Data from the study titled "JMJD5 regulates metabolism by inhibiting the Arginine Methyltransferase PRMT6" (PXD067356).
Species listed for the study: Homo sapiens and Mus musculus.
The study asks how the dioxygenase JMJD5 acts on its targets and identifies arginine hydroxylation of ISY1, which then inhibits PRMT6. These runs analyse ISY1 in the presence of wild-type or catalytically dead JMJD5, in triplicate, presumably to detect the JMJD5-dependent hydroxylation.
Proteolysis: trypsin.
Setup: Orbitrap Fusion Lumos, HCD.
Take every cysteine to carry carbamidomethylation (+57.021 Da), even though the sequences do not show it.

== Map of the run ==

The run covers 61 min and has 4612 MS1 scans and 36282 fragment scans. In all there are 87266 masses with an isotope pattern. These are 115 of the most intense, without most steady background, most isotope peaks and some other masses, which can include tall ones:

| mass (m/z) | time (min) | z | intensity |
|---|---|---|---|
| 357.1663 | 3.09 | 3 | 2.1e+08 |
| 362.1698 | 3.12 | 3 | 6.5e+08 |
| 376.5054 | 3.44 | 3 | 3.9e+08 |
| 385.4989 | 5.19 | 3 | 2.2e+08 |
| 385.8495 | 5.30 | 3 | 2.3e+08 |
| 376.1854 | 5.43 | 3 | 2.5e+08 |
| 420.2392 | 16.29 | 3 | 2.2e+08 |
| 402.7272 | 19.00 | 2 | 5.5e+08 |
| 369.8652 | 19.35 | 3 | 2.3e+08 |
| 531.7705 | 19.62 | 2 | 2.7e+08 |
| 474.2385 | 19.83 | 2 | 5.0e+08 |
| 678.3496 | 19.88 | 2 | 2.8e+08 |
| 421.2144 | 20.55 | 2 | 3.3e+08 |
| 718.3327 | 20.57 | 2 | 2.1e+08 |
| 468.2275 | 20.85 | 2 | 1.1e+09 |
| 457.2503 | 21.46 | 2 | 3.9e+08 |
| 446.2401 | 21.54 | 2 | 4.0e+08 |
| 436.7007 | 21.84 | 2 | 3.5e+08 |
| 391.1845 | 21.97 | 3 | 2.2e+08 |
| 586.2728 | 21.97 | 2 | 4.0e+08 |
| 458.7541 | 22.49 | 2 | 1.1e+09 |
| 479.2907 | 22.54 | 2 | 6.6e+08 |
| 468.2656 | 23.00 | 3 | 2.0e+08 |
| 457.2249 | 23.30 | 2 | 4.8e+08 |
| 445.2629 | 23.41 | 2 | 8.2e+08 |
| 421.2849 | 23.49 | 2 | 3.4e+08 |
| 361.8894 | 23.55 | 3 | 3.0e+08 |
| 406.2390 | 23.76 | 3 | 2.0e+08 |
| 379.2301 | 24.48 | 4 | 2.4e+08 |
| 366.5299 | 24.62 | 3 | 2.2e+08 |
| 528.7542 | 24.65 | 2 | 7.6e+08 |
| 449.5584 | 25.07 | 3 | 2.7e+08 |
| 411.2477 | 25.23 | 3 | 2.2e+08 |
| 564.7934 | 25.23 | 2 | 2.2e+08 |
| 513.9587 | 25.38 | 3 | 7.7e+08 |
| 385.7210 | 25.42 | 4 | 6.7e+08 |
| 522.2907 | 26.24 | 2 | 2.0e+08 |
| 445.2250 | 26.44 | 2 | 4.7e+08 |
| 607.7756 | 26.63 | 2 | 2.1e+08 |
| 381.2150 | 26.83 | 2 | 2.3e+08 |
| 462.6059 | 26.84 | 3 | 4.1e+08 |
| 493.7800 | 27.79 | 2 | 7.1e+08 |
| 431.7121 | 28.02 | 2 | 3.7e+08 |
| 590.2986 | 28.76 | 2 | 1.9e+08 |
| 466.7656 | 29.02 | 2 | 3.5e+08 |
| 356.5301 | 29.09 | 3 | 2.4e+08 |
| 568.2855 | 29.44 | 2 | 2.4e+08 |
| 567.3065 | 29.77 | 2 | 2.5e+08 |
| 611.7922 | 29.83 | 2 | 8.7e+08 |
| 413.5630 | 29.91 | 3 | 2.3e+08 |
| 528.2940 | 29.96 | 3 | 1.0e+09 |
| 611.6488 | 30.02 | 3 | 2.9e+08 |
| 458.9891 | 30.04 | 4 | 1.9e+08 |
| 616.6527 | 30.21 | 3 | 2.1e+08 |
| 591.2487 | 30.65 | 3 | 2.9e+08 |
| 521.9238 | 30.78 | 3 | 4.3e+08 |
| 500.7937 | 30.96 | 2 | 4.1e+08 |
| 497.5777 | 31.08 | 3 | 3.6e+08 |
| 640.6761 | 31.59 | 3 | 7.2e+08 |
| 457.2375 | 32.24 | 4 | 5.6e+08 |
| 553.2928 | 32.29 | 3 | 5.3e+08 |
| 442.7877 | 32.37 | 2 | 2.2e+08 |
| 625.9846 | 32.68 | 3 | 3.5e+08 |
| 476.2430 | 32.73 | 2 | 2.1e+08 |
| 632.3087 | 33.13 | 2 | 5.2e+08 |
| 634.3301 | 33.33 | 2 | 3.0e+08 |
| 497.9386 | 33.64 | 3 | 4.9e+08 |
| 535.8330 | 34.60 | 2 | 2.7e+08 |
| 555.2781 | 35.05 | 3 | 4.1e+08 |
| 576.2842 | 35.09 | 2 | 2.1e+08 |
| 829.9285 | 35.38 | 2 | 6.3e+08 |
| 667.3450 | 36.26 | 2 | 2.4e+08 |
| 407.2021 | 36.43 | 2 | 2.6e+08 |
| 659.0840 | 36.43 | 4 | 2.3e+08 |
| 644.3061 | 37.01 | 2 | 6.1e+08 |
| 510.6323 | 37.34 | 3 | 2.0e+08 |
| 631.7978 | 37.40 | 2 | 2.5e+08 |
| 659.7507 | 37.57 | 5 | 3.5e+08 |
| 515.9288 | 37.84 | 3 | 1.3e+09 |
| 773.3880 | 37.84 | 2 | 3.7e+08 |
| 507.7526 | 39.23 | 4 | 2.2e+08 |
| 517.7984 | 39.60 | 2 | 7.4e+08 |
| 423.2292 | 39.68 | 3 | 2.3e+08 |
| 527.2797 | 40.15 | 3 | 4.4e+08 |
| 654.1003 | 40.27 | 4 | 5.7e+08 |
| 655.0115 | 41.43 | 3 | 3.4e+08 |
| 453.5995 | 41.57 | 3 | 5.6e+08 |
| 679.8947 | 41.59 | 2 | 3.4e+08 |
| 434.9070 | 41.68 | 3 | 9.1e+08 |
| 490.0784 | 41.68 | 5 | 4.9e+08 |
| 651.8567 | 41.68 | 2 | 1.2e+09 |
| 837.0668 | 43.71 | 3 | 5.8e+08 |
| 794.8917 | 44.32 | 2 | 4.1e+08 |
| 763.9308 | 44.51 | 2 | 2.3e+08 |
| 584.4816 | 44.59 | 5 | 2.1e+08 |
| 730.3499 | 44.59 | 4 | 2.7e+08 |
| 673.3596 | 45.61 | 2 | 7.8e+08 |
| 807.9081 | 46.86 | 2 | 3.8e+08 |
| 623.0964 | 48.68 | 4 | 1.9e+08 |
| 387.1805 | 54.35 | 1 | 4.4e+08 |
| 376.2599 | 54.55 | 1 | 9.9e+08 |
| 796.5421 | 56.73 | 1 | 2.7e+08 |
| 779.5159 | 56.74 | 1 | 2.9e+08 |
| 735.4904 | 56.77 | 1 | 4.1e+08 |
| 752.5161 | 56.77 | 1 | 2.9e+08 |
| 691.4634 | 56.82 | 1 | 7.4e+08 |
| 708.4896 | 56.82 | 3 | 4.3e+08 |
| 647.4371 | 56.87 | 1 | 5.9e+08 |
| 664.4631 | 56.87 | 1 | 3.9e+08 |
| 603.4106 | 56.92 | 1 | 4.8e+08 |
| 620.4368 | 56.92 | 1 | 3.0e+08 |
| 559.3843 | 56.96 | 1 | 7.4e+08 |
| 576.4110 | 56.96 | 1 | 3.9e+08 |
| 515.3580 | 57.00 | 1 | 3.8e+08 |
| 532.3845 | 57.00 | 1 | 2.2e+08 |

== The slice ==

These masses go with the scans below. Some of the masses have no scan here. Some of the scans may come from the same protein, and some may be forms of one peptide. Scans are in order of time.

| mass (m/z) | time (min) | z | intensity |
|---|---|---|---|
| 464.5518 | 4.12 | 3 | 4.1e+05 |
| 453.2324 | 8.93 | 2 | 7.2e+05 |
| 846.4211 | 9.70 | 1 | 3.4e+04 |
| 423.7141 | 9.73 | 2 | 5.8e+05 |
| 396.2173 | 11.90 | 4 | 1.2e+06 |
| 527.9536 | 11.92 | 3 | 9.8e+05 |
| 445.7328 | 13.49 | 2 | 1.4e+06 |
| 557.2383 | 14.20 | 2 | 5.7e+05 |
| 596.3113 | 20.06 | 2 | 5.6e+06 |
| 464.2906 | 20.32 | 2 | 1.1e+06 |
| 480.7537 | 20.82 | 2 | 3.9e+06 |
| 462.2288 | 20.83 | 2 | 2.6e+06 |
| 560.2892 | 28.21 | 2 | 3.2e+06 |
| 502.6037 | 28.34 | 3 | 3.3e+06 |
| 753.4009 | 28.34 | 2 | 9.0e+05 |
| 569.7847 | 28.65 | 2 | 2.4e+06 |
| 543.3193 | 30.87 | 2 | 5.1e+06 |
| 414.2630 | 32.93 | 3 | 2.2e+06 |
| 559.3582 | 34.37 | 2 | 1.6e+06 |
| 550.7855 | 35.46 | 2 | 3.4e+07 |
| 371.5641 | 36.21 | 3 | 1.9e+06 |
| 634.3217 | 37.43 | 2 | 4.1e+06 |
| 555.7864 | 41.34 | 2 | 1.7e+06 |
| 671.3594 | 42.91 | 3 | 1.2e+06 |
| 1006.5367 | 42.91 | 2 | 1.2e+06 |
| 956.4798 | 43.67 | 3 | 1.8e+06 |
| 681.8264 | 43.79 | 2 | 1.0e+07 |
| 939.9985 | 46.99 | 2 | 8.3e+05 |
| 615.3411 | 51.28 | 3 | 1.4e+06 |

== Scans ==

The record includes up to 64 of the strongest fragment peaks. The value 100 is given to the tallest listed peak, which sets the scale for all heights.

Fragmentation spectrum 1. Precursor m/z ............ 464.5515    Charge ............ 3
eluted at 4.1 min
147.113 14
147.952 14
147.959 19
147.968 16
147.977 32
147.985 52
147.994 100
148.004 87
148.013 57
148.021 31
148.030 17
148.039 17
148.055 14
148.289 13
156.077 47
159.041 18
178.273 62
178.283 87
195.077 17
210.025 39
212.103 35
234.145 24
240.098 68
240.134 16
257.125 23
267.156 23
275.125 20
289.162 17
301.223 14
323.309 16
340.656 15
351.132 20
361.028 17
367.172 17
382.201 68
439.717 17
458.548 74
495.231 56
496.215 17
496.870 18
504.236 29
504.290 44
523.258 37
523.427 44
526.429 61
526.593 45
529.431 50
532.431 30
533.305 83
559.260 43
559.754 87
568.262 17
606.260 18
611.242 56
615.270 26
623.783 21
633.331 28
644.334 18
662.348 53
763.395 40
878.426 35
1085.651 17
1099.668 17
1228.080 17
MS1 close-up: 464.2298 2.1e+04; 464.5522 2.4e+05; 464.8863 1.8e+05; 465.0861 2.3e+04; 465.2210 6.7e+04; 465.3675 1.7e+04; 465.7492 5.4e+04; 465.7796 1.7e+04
Candidate sequences:
* QQQEDTETREK | near certain, 99%
Protein: Centlein (CNTLN, Q9NXG0)
Marked peaks: 147.113 [y1], 240.098 [b2-NH3], 257.125 [b2], 267.156 [y4++], 367.172 [b3-H2O], 382.201 [y6++], 439.717 [y7++], 458.548 [precursor-H2O+++], 495.231 [y8-H2O++], 496.215 [b4-H2O], 504.236 [y8++], 533.305 [y4], 559.260 [y9-H2O++], 559.754 [y9-NH3++], 568.262 [y9++], 611.242 [b5-H2O], 623.783 [y10-NH3++], 644.334 [y5-H2O], 662.348 [y5], 763.395 [y6], 878.426 [y7]

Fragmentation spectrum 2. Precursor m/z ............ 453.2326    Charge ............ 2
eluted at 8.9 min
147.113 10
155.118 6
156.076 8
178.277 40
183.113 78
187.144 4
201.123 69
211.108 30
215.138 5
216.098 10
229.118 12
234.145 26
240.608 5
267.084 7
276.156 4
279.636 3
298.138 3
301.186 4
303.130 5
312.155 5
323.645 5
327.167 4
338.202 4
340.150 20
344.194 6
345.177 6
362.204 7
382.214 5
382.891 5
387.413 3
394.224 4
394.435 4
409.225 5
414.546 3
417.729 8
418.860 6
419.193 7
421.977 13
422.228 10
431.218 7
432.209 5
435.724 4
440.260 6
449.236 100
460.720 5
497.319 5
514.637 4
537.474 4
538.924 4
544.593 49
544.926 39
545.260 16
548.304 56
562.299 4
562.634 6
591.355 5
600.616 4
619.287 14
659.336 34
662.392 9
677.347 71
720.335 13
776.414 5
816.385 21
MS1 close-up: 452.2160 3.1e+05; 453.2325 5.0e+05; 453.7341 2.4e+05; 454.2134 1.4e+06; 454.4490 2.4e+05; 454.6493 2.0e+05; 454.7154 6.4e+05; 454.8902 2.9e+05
Candidate sequences:
* EVEVSQSK | near certain, 99%
Protein: Centlein (CNTLN, Q9NXG0)
Marked peaks: 147.113 [y1], 201.123 [a2], 211.108 [b2-H2O], 216.098 [int. SQ], 229.118 [b2], 234.145 [y2], 303.130 [int. SQS], 340.150 [b3-H2O], 344.194 [y3-H2O], 345.177 [y3-NH3], 362.204 [y3], 432.209 [y4-NH3], 449.236 [y4], 548.304 [y5], 659.336 [y6-H2O], 677.347 [y6], 776.414 [y7]

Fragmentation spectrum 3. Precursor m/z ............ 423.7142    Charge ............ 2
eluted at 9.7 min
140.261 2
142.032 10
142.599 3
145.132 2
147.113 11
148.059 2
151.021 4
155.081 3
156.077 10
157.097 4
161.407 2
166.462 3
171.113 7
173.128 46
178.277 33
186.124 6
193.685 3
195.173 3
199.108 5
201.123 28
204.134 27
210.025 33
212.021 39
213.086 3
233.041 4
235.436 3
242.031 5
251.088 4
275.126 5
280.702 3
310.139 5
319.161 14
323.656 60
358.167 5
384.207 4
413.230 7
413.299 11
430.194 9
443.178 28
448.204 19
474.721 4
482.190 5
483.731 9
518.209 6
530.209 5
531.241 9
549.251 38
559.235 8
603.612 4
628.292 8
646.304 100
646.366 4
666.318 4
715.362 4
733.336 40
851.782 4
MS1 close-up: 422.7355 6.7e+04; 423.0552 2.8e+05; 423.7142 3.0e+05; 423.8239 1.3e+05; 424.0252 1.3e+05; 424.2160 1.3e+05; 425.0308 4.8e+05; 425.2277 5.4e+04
Candidate sequences:
* ISPTEDGK | near certain, 99%
Protein: Centlein (CNTLN, Q9NXG0)
Marked peaks: 147.113 [y1], 171.113 [int. PT-CO], 173.128 [a2], 186.124 [y2-H2O], 199.108 [int. PT], 201.123 [b2], 204.134 [y2], 275.126 [y5++], 319.161 [y3], 323.656 [y6++], 358.167 [y7-H2O++], 430.194 [y4-H2O], 443.178 [int. PTED], 448.204 [y4], 531.241 [y5-H2O], 549.251 [y5], 628.292 [y6-H2O], 646.304 [y6], 733.336 [y7]

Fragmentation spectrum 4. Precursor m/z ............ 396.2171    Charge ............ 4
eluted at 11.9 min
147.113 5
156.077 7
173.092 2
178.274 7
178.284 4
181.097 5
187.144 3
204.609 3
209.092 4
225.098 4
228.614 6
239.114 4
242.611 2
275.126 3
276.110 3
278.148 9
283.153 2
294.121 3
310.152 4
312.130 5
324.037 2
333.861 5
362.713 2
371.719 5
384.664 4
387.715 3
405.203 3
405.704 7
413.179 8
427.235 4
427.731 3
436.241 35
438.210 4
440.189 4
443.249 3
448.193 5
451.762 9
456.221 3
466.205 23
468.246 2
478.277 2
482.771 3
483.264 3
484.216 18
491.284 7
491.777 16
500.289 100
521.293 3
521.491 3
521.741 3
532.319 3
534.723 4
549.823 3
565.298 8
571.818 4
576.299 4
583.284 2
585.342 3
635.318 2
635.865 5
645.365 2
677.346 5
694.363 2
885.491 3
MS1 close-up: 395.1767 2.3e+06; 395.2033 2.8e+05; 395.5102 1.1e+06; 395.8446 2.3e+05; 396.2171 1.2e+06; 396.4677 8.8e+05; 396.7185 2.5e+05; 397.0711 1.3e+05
Candidate sequences:
* SSHTAVPTRVNREK | near certain, 99%
Protein: Centlein (CNTLN, Q9NXG0)
Marked peaks: 147.113 [y1], 173.092 [int. TA], 225.098 [int. SH], 239.114 [int. HT], 242.611 [b5++], 294.121 [b3-H2O], 310.152 [int. HTA], 312.130 [b3], 333.861 [y8+++], 413.179 [b4], 436.241 [b12+++], 443.249 [y7-NH3++], 451.762 [y7++], 456.221 [a5], 466.205 [b5-H2O], 484.216 [b5], 491.284 [y8-H2O++], 491.777 [y8-NH3++], 500.289 [y8++], 549.823 [y9++], 583.284 [b6], 585.342 [y10++], 635.865 [y11++], 645.365 [y5], 885.491 [y7-NH3]

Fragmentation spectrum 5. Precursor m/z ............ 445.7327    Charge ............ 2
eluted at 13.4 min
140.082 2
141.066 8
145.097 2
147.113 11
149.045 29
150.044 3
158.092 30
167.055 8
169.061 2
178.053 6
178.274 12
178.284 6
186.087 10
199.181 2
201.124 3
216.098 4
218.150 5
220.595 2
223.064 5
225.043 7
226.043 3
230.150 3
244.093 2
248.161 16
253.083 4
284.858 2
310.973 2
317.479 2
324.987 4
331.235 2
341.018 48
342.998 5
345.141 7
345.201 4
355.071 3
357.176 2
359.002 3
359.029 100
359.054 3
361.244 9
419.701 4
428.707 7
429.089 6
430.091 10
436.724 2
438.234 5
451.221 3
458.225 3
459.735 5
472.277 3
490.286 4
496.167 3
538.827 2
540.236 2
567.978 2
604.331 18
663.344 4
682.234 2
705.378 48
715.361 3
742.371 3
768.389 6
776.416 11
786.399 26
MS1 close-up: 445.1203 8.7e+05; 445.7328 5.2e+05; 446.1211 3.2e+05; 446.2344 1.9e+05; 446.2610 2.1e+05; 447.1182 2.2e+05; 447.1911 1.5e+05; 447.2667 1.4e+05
Candidate sequences:
* NATNELTK | near certain, 99%
Protein: Centlein (CNTLN, Q9NXG0)
Marked peaks: 147.113 [y1], 158.092 [a2], 169.061 [b2-NH3], 186.087 [b2], 230.150 [y2-H2O], 248.161 [y2], 345.141 [int. TNE], 357.176 [int. NEL], 361.244 [y3], 436.724 [precursor-H2O++], 458.225 [int. TNEL], 472.277 [y4-H2O], 490.286 [y4], 604.331 [y5], 705.378 [y6], 776.416 [y7]

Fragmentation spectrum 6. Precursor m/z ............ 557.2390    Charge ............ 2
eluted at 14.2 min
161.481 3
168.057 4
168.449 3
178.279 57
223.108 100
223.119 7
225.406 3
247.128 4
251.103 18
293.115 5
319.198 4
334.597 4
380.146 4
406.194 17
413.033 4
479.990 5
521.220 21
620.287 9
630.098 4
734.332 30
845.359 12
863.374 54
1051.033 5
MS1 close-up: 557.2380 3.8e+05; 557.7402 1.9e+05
Candidate sequences:
* SYENVDSGDK | near certain, 99%
Protein: Serine/threonine-protein kinase LATS1 (LATS1, O95835)
Marked peaks: 223.108 [a2], 251.103 [b2], 293.115 [int. YE], 380.146 [b3], 406.194 [y4], 521.220 [y5], 620.287 [y6], 734.332 [y7], 845.359 [y8-H2O], 863.374 [y8]

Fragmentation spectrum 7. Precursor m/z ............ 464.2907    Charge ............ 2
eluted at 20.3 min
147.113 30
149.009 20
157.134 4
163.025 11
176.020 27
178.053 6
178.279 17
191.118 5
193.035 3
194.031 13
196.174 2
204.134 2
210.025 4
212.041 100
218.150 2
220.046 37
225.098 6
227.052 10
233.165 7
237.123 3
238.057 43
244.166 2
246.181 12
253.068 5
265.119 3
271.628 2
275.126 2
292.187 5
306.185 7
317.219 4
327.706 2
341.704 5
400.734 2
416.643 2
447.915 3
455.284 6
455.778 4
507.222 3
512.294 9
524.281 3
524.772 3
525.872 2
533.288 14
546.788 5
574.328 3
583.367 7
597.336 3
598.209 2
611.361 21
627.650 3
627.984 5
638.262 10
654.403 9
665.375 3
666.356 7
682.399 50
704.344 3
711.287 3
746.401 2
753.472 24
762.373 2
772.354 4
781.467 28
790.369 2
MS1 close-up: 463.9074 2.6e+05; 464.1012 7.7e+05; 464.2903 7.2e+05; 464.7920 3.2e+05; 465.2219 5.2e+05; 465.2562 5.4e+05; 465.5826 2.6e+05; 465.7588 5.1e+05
Candidate sequences:
* QRLNVAVK | likely, 80%
Protein: Centlein (CNTLN, Q9NXG0), if the peptide is right
Marked peaks: 147.113 [y1], 246.181 [y2], 306.185 [b5++], 317.219 [y3], 341.704 [b6++], 455.284 [precursor-H2O++], 455.778 [precursor-NH3++], 512.294 [b4], 583.367 [a5], 611.361 [b5], 654.403 [a6], 665.375 [b6-NH3], 682.399 [b6], 753.472 [a7], 781.467 [b7]

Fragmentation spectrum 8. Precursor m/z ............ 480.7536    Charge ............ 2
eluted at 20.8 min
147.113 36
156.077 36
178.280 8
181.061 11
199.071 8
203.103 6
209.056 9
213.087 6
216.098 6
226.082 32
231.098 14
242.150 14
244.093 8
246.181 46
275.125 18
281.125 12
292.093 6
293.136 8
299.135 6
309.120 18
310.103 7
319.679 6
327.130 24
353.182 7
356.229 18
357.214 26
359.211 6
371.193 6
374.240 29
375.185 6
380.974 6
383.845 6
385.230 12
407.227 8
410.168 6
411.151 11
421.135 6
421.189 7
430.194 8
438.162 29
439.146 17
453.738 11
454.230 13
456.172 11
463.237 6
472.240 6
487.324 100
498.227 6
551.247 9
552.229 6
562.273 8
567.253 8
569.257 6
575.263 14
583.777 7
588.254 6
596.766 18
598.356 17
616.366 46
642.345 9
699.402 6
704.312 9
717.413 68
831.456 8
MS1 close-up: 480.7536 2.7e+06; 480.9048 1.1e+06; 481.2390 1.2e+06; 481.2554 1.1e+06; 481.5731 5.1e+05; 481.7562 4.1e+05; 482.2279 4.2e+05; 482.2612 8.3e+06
Candidate sequences:
* ENTELQVK | near certain, 99%
Protein: Centlein (CNTLN, Q9NXG0)
Marked peaks: 147.113 [y1], 203.103 [int. TE-CO], 213.087 [int. TE-H2O], 216.098 [a2], 226.082 [b2-H2O], 231.098 [int. TE], 242.150 [int. LQ], 244.093 [b2], 246.181 [y2], 327.130 [b3-H2O], 353.182 [int. ELQ-H2O], 356.229 [y3-H2O], 357.214 [y3-NH3], 359.211 [y6++], 371.193 [int. ELQ], 374.240 [y3], 407.227 [y7-H2O++], 456.172 [b4-H2O], 472.240 [precursor-NH3++], 487.324 [y4], 569.257 [b5-H2O], 598.356 [y5-H2O], 616.366 [y5], 699.402 [y6-H2O], 717.413 [y6], 831.456 [y7]

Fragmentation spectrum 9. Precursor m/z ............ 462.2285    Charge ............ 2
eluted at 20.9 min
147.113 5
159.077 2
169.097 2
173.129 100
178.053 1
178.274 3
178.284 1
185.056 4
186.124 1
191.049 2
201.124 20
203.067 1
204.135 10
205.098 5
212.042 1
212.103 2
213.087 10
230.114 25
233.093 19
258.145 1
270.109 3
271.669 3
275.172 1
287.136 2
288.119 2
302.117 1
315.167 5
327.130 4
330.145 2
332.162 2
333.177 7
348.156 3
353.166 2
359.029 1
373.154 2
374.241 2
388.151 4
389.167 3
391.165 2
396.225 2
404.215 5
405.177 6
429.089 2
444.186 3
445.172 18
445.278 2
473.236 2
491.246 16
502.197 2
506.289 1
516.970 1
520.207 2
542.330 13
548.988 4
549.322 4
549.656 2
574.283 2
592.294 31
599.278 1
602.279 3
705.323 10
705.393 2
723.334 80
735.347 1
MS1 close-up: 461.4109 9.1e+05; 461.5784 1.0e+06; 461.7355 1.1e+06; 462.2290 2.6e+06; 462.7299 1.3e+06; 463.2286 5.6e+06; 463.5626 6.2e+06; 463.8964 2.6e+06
Candidate sequences:
* SIMTSAEGK | near certain, 99%
Protein: Centlein (CNTLN, Q9NXG0)
Marked peaks: 147.113 [y1], 159.077 [int. SA], 173.129 [a2], 186.124 [y2-H2O], 201.124 [b2], 204.135 [y2], 270.109 [int. SAE-H2O], 288.119 [int. SAE], 315.167 [y3-H2O], 332.162 [b3], 333.177 [y3], 353.166 [y7-H2O++], 389.167 [int. TSAE], 391.165 [int. MTSA], 404.215 [y4], 473.236 [y5-H2O], 491.246 [y5], 574.283 [y6-H2O], 592.294 [y6], 705.323 [y7-H2O], 723.334 [y7]

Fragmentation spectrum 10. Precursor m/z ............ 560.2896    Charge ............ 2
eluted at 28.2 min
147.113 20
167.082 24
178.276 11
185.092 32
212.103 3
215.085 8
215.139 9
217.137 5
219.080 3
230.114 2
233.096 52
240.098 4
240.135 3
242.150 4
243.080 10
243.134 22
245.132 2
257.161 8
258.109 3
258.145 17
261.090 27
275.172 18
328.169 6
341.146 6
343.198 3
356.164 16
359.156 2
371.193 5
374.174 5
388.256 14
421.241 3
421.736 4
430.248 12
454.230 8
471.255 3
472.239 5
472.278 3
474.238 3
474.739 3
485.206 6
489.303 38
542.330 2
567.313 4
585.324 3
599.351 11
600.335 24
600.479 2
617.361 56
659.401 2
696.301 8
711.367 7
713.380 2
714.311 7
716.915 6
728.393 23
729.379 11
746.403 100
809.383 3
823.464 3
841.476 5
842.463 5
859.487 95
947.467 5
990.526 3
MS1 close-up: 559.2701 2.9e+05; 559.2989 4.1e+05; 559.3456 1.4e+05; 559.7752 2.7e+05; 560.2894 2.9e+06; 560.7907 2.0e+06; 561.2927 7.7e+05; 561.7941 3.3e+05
Candidate sequences:
* EMLEQTLQK | near certain, 99%
Protein: Centlein (CNTLN, Q9NXG0)
Marked peaks: 147.113 [y1], 212.103 [int. QT-H2O], 215.139 [int. TL], 217.137 [int. ML-CO], 230.114 [int. QT], 233.096 [a2], 240.098 [int. EQ-H2O], 242.150 [int. LQ], 243.080 [b2-H2O], 243.134 [int. LE], 245.132 [int. ML], 257.161 [y2-H2O], 258.109 [int. EQ], 258.145 [y2-NH3], 261.090 [b2], 275.172 [y2], 341.146 [int. EQT-H2O], 343.198 [int. QTL], 356.164 [b3-H2O], 359.156 [int. EQT], 371.193 [int. LEQ], 374.174 [b3], 388.256 [y3], 421.241 [y7-H2O++], 421.736 [y7-NH3++], 430.248 [y7++], 471.255 [int. QTLQ], 472.239 [int. LEQT], 472.278 [y4-NH3], 485.206 [b4-H2O], 489.303 [y4], 599.351 [y5-H2O], 600.335 [y5-NH3], 617.361 [y5], 714.311 [b6-H2O], 728.393 [y6-H2O], 729.379 [y6-NH3], 746.403 [y6], 841.476 [y7-H2O], 842.463 [y7-NH3], 859.487 [y7], 990.526 [y8]

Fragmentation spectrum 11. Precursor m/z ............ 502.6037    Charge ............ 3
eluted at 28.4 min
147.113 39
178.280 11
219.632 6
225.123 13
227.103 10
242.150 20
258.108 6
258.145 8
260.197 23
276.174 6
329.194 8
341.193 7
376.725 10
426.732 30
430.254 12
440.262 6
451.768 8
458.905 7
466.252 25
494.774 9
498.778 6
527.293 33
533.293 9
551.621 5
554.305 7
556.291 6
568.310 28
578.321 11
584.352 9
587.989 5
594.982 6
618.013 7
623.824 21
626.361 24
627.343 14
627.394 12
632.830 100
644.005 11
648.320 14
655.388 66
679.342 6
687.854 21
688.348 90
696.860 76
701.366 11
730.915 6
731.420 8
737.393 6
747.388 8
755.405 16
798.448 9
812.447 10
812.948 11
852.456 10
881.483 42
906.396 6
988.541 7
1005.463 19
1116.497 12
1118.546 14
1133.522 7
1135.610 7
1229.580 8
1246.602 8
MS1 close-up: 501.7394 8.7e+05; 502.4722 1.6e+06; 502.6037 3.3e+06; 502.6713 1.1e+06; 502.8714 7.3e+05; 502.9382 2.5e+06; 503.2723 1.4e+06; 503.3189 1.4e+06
Candidate sequences:
* IQEFEQRESVLK | near certain, 99%
Protein: Centlein (CNTLN, Q9NXG0)
Marked peaks: 147.113 [y1], 225.123 [b2-NH3], 242.150 [b2], 258.108 [int. QE], 260.197 [y2], 430.254 [y7++], 494.774 [y8++], 568.310 [y9++], 623.824 [y10-H2O++], 632.830 [y10++], 687.854 [y11-H2O++], 688.348 [y11-NH3++], 696.860 [y11++], 988.541 [y8], 1135.610 [y9], 1229.580 [b10-NH3], 1246.602 [b10]

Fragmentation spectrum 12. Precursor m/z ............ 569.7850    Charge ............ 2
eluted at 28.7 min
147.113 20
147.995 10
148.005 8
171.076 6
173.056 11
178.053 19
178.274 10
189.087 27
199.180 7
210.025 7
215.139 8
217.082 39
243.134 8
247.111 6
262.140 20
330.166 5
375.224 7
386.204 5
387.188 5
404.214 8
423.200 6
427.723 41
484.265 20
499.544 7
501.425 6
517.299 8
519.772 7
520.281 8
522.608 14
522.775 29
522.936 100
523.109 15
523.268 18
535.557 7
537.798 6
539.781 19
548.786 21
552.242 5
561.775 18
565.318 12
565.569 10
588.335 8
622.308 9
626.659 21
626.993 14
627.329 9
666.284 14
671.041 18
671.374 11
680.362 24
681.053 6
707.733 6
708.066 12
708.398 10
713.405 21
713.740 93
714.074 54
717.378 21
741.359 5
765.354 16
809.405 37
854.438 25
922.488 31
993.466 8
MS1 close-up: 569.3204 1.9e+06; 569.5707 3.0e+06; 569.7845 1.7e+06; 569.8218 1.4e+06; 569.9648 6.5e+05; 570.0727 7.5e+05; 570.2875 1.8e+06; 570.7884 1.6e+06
Candidate sequences:
* SEIEYLQEK | near certain, 99%
Protein: Centlein (CNTLN, Q9NXG0)
Marked peaks: 147.113 [y1], 189.087 [a2], 217.082 [b2], 330.166 [b3], 386.204 [y3-H2O], 387.188 [y3-NH3], 404.214 [y3], 517.299 [y4], 680.362 [y5], 809.405 [y6], 922.488 [y7]

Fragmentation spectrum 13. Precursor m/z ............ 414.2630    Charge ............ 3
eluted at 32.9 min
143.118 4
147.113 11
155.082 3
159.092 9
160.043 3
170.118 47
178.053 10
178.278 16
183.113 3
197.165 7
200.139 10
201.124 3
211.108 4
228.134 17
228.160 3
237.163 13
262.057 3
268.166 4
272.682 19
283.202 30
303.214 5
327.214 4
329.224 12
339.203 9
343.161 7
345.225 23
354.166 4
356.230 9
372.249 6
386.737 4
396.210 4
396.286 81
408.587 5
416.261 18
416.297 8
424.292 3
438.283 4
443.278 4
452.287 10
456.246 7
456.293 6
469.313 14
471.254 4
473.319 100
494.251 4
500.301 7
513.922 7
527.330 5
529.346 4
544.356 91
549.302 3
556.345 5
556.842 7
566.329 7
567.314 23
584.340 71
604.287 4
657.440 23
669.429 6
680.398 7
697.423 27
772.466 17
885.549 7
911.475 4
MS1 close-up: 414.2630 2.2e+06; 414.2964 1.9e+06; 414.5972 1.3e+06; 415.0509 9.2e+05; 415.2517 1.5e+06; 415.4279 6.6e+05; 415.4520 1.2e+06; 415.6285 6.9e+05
Candidate sequences:
* KLNLDLAGLRK | near certain, 99%
Protein: Centlein (CNTLN, Q9NXG0)
Marked peaks: 147.113 [y1], 200.139 [y3-NH3++], 228.134 [int. LN], 237.163 [y4++], 272.682 [y5++], 303.214 [y2], 327.214 [int. GLR], 329.224 [y6++], 339.203 [b3-NH3], 343.161 [int. NLD], 356.230 [b3], 386.737 [y7++], 408.587 [precursor-NH3+++], 416.297 [y3], 443.278 [y8++], 452.287 [b4-NH3], 456.246 [int. LNLD], 456.293 [y4-NH3], 469.313 [b4], 473.319 [y4], 500.301 [y9++], 527.330 [y5-NH3], 544.356 [y5], 556.345 [a5], 556.842 [y10++], 566.329 [b5-H2O], 567.314 [b5-NH3], 584.340 [b5], 657.440 [y6], 669.429 [a6], 680.398 [b6-NH3], 697.423 [b6], 772.466 [y7], 885.549 [y8]

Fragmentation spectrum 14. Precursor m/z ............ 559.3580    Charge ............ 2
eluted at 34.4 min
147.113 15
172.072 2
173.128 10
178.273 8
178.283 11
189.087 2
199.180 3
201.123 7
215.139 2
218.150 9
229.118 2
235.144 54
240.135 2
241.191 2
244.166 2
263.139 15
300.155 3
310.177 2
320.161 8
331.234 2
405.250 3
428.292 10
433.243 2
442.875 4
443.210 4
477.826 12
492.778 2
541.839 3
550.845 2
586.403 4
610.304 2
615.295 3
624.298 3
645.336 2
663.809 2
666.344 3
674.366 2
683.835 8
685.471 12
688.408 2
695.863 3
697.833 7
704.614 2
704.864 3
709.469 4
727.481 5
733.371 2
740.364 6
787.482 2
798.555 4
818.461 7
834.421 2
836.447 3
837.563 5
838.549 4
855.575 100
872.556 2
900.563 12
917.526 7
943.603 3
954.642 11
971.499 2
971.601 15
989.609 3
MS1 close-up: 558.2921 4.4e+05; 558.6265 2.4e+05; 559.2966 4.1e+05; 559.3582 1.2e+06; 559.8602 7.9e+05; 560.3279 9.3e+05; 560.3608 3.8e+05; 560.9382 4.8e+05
Candidate sequences:
* YVGLVRVLAK | near certain, 99%
Protein: Leucine-rich PPR motif-containing protein, mitochondrial (LRPPRC, P42704)
Marked peaks: 147.113 [y1], 201.123 [y2-NH3], 218.150 [y2], 235.144 [a2], 263.139 [b2], 320.161 [b3], 331.234 [y3], 405.250 [a4], 428.292 [y8++], 433.243 [b4], 477.826 [y9++], 550.845 [precursor-NH3++], 586.403 [y5], 685.471 [y6], 688.408 [b6], 787.482 [b7], 798.555 [y7], 838.549 [y8-NH3], 855.575 [y8], 900.563 [b8], 943.603 [a9], 954.642 [y9], 971.601 [b9]

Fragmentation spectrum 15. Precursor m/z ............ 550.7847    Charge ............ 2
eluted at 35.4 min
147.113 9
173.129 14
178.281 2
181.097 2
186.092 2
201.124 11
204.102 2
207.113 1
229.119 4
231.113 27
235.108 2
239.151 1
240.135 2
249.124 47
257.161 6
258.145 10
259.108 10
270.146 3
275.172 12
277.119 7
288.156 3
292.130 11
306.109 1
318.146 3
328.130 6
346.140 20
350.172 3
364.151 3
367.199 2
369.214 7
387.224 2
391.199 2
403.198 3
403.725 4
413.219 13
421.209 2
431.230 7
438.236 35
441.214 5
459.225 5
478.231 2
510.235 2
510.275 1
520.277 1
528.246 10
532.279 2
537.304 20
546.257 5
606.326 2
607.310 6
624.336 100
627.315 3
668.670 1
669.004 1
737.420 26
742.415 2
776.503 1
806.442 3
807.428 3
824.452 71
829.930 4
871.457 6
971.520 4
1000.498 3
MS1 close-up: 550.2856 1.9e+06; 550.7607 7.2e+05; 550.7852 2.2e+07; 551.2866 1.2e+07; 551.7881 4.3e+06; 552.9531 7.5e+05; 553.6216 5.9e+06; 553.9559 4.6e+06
Candidate sequences: unknown

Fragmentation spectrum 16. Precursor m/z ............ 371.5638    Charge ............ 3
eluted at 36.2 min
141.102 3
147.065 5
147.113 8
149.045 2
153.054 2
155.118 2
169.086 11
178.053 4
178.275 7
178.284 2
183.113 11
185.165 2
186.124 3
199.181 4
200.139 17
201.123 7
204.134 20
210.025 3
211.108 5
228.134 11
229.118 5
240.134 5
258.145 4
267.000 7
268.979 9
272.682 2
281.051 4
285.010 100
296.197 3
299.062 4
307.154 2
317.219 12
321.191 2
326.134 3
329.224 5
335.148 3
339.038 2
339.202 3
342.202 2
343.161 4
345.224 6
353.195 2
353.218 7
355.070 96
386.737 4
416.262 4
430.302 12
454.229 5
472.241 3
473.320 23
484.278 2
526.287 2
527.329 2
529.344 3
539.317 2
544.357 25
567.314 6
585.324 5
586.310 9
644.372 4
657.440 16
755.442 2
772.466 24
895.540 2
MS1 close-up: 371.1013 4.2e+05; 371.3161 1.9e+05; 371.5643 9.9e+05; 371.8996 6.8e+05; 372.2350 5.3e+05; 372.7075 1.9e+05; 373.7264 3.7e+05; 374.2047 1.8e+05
Relative to scan 13, this peptide measures about 128.10 Da lighter. Recurring here: that scan's y1, y4, y5, y5++, y6, y6++, y7 and y7++. Moved by the same mass: scan 13's b3 to 228.134 (b2 here).
Candidate sequences:
* LNLDLAGLRK | near certain, 99%
Protein: Centlein (CNTLN, Q9NXG0)
Marked peaks: 147.113 [y1], 200.139 [a2], 211.108 [b2-NH3], 228.134 [b2], 272.682 [y5++], 329.224 [y6++], 342.202 [int. LDL], 343.161 [int. NLD], 386.737 [y7++], 473.320 [y4], 527.329 [y5-NH3], 544.357 [y5], 657.440 [y6], 755.442 [y7-NH3], 772.466 [y7]

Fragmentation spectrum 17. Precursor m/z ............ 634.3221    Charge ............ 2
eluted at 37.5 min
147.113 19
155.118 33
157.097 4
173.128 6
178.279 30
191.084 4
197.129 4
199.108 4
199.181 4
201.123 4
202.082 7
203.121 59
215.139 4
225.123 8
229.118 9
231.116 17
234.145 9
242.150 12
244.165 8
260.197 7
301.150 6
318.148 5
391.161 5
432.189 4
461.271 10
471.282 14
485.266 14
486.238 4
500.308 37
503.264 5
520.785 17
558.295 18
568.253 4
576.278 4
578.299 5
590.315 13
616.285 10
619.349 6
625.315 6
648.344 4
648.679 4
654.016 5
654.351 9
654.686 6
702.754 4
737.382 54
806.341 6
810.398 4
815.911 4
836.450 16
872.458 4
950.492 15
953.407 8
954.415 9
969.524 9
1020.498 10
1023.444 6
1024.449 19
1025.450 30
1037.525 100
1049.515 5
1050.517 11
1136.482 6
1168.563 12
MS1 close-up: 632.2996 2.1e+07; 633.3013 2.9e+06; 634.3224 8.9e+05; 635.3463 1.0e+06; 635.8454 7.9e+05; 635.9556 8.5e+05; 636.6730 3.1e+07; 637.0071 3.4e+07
Candidate sequences:
* VMSNVFENLSK | near certain, 99%
Protein: Centlein (CNTLN, Q9NXG0)
Marked peaks: 147.113 [y1], 173.128 [int. LS-CO], 201.123 [int. LS], 202.082 [int. SN], 203.121 [a2], 231.116 [b2], 234.145 [y2], 301.150 [int. SNV], 318.148 [b3], 391.161 [int. FEN], 432.189 [b4], 461.271 [y4], 576.278 [y10-NH3++], 590.315 [y5], 625.315 [precursor-H2O++], 737.382 [y6], 836.450 [y7], 950.492 [y8], 1020.498 [y9-NH3], 1037.525 [y9], 1168.563 [y10]

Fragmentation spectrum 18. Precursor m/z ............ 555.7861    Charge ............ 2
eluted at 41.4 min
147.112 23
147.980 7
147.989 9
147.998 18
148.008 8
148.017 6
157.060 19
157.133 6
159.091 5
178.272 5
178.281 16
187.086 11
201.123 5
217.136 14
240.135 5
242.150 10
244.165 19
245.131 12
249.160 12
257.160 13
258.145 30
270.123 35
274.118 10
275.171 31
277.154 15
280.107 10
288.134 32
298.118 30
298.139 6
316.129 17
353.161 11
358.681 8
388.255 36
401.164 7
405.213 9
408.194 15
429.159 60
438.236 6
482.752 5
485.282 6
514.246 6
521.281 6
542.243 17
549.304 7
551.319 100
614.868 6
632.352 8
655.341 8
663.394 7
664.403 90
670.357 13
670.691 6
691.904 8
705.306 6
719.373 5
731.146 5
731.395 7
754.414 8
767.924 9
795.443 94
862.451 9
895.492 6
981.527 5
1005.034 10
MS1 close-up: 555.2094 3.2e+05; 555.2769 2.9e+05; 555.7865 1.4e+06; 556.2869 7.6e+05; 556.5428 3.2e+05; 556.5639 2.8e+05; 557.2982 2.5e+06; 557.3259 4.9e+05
Candidate sequences:
* EWMLYIQK | near certain, 99%
Protein: Centlein (CNTLN, Q9NXG0)
Marked peaks: 147.112 [y1], 159.091 [imm W], 217.136 [int. ML-CO], 242.150 [int. IQ], 245.131 [int. ML], 249.160 [int. LY-CO], 257.160 [y2-H2O], 258.145 [y2-NH3], 275.171 [y2], 277.154 [int. LY], 288.134 [a2], 298.118 [b2-H2O], 316.129 [b2], 388.255 [y3], 405.213 [int. YIQ], 408.194 [int. MLY], 429.159 [b3-H2O], 482.752 [y7-NH3++], 521.281 [int. MLYI], 542.243 [b4-H2O], 551.319 [y4], 664.403 [y5], 705.306 [b5-H2O], 795.443 [y6], 981.527 [y7]

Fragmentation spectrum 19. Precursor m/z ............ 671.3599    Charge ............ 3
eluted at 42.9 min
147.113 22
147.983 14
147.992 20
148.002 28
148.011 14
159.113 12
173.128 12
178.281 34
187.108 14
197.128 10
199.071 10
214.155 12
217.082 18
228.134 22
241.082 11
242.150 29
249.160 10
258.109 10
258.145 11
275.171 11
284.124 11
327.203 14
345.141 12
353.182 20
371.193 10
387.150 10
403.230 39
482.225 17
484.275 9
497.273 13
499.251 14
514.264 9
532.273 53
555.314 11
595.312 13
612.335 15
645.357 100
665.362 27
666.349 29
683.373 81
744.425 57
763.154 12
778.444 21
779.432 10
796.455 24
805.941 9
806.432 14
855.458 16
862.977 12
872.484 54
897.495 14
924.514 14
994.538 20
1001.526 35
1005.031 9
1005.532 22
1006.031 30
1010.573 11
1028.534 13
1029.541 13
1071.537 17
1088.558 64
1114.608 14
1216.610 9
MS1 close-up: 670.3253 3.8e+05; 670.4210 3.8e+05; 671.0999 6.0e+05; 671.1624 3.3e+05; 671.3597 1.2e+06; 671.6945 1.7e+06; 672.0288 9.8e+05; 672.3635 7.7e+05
Candidate sequences:
* QLQELALQSEQVLEGAQK | near certain, 99%
Protein: Centlein (CNTLN, Q9NXG0)
Marked peaks: 147.113 [y1], 199.071 [int. SE-H2O], 214.155 [a2], 217.082 [int. SE], 228.134 [int. QV], 242.150 [b2], 258.109 [int. QE], 258.145 [y2-NH3], 275.171 [y2], 345.141 [int. QSE], 353.182 [b3-NH3], 371.193 [int. LQE], 403.230 [y4], 482.225 [b4-NH3], 484.275 [int. LQEL], 499.251 [b4], 514.264 [y5-H2O], 532.273 [y5], 595.312 [b5-NH3], 612.335 [b5], 645.357 [y6], 666.349 [b6-NH3], 683.373 [b6], 744.425 [y7], 778.444 [b7-H2O], 779.432 [b7-NH3], 796.455 [b7], 855.458 [y8-NH3], 872.484 [y8], 924.514 [b8], 1001.526 [y9], 1071.537 [y10-NH3], 1088.558 [y10], 1216.610 [y11]

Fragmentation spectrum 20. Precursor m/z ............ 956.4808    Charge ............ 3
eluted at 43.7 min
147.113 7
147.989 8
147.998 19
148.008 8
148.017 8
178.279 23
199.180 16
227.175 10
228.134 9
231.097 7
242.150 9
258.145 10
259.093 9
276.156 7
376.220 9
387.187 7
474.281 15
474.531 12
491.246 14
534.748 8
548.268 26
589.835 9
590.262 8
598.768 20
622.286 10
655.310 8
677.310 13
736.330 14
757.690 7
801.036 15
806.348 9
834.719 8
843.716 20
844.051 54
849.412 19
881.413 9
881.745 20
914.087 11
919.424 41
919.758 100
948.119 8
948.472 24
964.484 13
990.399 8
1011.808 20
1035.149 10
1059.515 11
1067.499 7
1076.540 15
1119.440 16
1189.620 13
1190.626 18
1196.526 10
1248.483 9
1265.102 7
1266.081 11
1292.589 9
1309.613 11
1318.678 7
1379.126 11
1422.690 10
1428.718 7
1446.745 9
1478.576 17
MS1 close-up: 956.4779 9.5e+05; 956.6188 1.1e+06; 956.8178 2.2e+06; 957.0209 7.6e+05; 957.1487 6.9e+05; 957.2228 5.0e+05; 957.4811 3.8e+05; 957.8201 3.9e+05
Candidate sequences:
* QNSTHTAQQAELIQQLQVLNMDTQK | near certain, 99%
Protein: Centlein (CNTLN, Q9NXG0)
Marked peaks: 147.113 [y1], 258.145 [y2-NH3], 376.220 [y3], 491.246 [y4], 598.768 [b11++], 622.286 [y5], 655.310 [b12++], 736.330 [y6], 849.412 [y7], 1059.515 [y9-NH3], 1076.540 [y9], 1189.620 [y10], 1190.626 [y10 iso1], 1196.526 [b11], 1292.589 [b12-NH3], 1309.613 [b12], 1422.690 [b13], 1428.718 [y12-NH3]

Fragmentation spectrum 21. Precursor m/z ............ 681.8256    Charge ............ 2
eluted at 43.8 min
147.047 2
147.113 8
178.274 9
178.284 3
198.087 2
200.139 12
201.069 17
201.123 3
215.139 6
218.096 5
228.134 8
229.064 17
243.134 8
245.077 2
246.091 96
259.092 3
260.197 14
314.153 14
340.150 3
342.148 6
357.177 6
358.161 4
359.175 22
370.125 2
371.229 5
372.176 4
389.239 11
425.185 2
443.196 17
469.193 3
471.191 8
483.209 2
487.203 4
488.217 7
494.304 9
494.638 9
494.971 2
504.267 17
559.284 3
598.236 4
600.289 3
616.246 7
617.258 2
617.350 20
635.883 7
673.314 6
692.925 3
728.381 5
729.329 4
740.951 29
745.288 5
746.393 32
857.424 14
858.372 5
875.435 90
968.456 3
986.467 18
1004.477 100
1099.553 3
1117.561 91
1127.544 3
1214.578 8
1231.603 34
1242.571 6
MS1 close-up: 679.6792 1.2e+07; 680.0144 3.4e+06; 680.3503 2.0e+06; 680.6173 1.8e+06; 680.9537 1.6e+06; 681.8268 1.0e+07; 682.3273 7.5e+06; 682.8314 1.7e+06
Candidate sequences:
* MNLEEELDELK | near certain, 99%
Protein: Centlein (CNTLN, Q9NXG0)
Marked peaks: 147.113 [y1], 200.139 [int. NL-CO], 215.139 [int. LE-CO], 218.096 [a2], 228.134 [int. NL], 229.064 [b2-NH3], 243.134 [int. LE], 245.077 [int. DE], 246.091 [b2], 259.092 [int. EE], 260.197 [y2], 340.150 [int. ELD-H2O], 342.148 [b3-NH3], 357.177 [int. NLE], 358.161 [int. ELD], 359.175 [b3], 371.229 [y3-H2O], 372.176 [int. LEE], 389.239 [y3], 471.191 [b4-NH3], 487.203 [int. EELD], 488.217 [b4], 504.267 [y4], 559.284 [y9++], 617.258 [b5], 617.350 [y5], 673.314 [precursor-NH3++], 728.381 [y6-H2O], 746.393 [y6], 857.424 [y7-H2O], 875.435 [y7], 986.467 [y8-H2O], 1004.477 [y8], 1099.553 [y9-H2O], 1117.561 [y9], 1214.578 [y10-NH3], 1231.603 [y10]

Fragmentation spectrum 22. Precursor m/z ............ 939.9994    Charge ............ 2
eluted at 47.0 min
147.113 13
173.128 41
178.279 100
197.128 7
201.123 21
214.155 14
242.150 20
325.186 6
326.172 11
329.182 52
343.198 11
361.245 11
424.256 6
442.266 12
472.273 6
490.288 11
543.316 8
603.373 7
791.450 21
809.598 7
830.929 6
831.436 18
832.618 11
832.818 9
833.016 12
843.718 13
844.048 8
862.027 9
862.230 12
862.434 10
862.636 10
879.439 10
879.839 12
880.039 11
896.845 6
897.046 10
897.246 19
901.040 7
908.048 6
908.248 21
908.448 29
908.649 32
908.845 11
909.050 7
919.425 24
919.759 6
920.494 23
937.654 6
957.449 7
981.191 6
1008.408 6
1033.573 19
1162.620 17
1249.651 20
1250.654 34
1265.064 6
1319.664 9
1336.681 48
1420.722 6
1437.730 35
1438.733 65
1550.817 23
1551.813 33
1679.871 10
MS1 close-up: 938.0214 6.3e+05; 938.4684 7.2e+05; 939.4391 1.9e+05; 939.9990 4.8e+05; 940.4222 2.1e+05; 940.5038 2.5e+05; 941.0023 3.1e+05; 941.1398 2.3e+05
Candidate sequences:
* TVQLTSSELESTLETLK | near certain, 99%
Protein: Leucine-rich PPR motif-containing protein, mitochondrial (LRPPRC, P42704)
Marked peaks: 147.113 [y1], 173.128 [a2], 201.123 [b2], 325.186 [int. QLT-H2O], 329.182 [b3], 343.198 [int. QLT], 361.245 [y3], 424.256 [b4-H2O], 442.266 [b4], 472.273 [y4-H2O], 490.288 [y4], 543.316 [b5], 603.373 [y5], 791.450 [y7], 830.929 [y15-H2O++], 831.436 [y15-NH3++], 920.494 [y8], 1033.573 [y9], 1162.620 [y10], 1249.651 [y11], 1319.664 [y12-NH3], 1336.681 [y12], 1437.730 [y13], 1550.817 [y14], 1551.813 [y14 iso1]

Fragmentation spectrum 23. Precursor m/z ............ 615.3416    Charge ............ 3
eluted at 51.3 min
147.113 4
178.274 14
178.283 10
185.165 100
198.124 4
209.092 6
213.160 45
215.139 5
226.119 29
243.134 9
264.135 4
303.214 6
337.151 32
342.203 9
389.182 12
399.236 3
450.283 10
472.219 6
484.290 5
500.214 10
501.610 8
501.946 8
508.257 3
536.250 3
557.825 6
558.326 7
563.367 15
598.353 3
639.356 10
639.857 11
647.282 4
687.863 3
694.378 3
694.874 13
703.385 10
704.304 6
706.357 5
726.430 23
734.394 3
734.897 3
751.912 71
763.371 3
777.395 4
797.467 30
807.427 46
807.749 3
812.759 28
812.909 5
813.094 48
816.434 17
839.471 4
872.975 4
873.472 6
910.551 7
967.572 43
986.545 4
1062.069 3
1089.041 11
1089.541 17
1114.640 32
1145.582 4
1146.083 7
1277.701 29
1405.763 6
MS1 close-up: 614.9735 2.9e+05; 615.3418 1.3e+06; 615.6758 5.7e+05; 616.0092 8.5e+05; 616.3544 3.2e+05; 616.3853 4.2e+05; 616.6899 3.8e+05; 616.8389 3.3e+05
Candidate sequences:
* VIEPQYFGLAYLFRK | near certain, 99%
Protein: Leucine-rich PPR motif-containing protein, mitochondrial (LRPPRC, P42704)
Marked peaks: 147.113 [y1], 185.165 [a2], 198.124 [int. PQ-CO], 213.160 [b2], 215.139 [int. IE-CO], 226.119 [int. PQ], 243.134 [int. IE], 303.214 [y2], 342.203 [b3], 389.182 [int. PQY], 399.236 [y6++], 450.283 [y3], 484.290 [y8++], 501.610 [y12+++], 501.946 [y12+++ iso1], 536.250 [int. PQYF], 557.825 [y9++], 558.326 [y9++ iso1], 563.367 [y4], 639.356 [y10++], 639.857 [y10++ iso1], 694.874 [y11-NH3++], 703.385 [y11++], 706.357 [int. PQYFGL], 726.430 [y5], 751.912 [y12++], 797.467 [y6], 807.427 [y13-H2O++], 816.434 [y13++], 872.975 [y14++], 873.472 [y14++ iso1], 910.551 [y7], 967.572 [y8], 1114.640 [y9], 1277.701 [y10], 1405.763 [y11]

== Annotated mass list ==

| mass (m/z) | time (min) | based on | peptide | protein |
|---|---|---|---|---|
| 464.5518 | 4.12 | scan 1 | QQQEDTETREK | CNTLN |
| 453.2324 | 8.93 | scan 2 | EVEVSQSK | CNTLN |
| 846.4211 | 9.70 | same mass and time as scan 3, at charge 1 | ISPTEDGK | CNTLN |
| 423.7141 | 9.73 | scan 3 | ISPTEDGK | CNTLN |
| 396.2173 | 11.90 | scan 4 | SSHTAVPTRVNREK | CNTLN |
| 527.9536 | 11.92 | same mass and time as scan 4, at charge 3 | SSHTAVPTRVNREK | CNTLN |
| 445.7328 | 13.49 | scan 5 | NATNELTK | CNTLN |
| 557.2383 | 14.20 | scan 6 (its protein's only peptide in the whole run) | SYENVDSGDK | LATS1 (rests on one peptide) |
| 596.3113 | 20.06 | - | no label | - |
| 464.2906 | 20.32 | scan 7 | QRLNVAVK (uncertain) | CNTLN, if the peptide is right |
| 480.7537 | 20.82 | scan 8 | ENTELQVK | CNTLN |
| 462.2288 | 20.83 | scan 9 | SIMTSAEGK | CNTLN |
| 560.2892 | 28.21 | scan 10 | EMLEQTLQK | CNTLN |
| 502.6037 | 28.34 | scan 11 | IQEFEQRESVLK | CNTLN |
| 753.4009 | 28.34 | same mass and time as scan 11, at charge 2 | IQEFEQRESVLK | CNTLN |
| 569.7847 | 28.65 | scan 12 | SEIEYLQEK | CNTLN |
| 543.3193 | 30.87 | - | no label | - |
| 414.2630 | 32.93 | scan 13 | KLNLDLAGLRK | CNTLN |
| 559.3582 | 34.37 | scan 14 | YVGLVRVLAK | LRPPRC |
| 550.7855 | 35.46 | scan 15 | no label | - |
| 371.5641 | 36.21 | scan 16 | LNLDLAGLRK | CNTLN |
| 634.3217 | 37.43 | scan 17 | VMSNVFENLSK | CNTLN |
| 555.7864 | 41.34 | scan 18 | EWMLYIQK | CNTLN |
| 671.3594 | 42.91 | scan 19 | QLQELALQSEQVLEGAQK | CNTLN |
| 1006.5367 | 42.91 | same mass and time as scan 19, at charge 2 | QLQELALQSEQVLEGAQK | CNTLN |
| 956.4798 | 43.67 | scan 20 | QNSTHTAQQAELIQQLQVLNMDTQK | CNTLN |
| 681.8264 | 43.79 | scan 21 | MNLEEELDELK | CNTLN |
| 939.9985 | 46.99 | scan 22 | TVQLTSSELESTLETLK | LRPPRC |
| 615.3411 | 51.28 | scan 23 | VIEPQYFGLAYLFRK | LRPPRC |

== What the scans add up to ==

- Scans 1, 2, 3, 4, 5, 8, 9, 10, 11, 12, 13, 16, 17, 18, 19, 20 and 21: 17 peptides of Centlein (CNTLN, Q9NXG0). These scans cover residues 173-184, 295-302, 340-364, 466-474, 496-504, 630-640, 685-693, 731-741, 756-763, 852-862, 894-901, 955-968, 1039-1049, 1103-1110, 1251-1268 and 1361-1368 of its 1405 residues. Scan 7 may belong here too.
- Scans 14, 22 and 23: 3 peptides of Leucine-rich PPR motif-containing protein, mitochondrial (LRPPRC, P42704). These scans cover residues 656-672, 751-760 and 1210-1224 of its 1394 residues.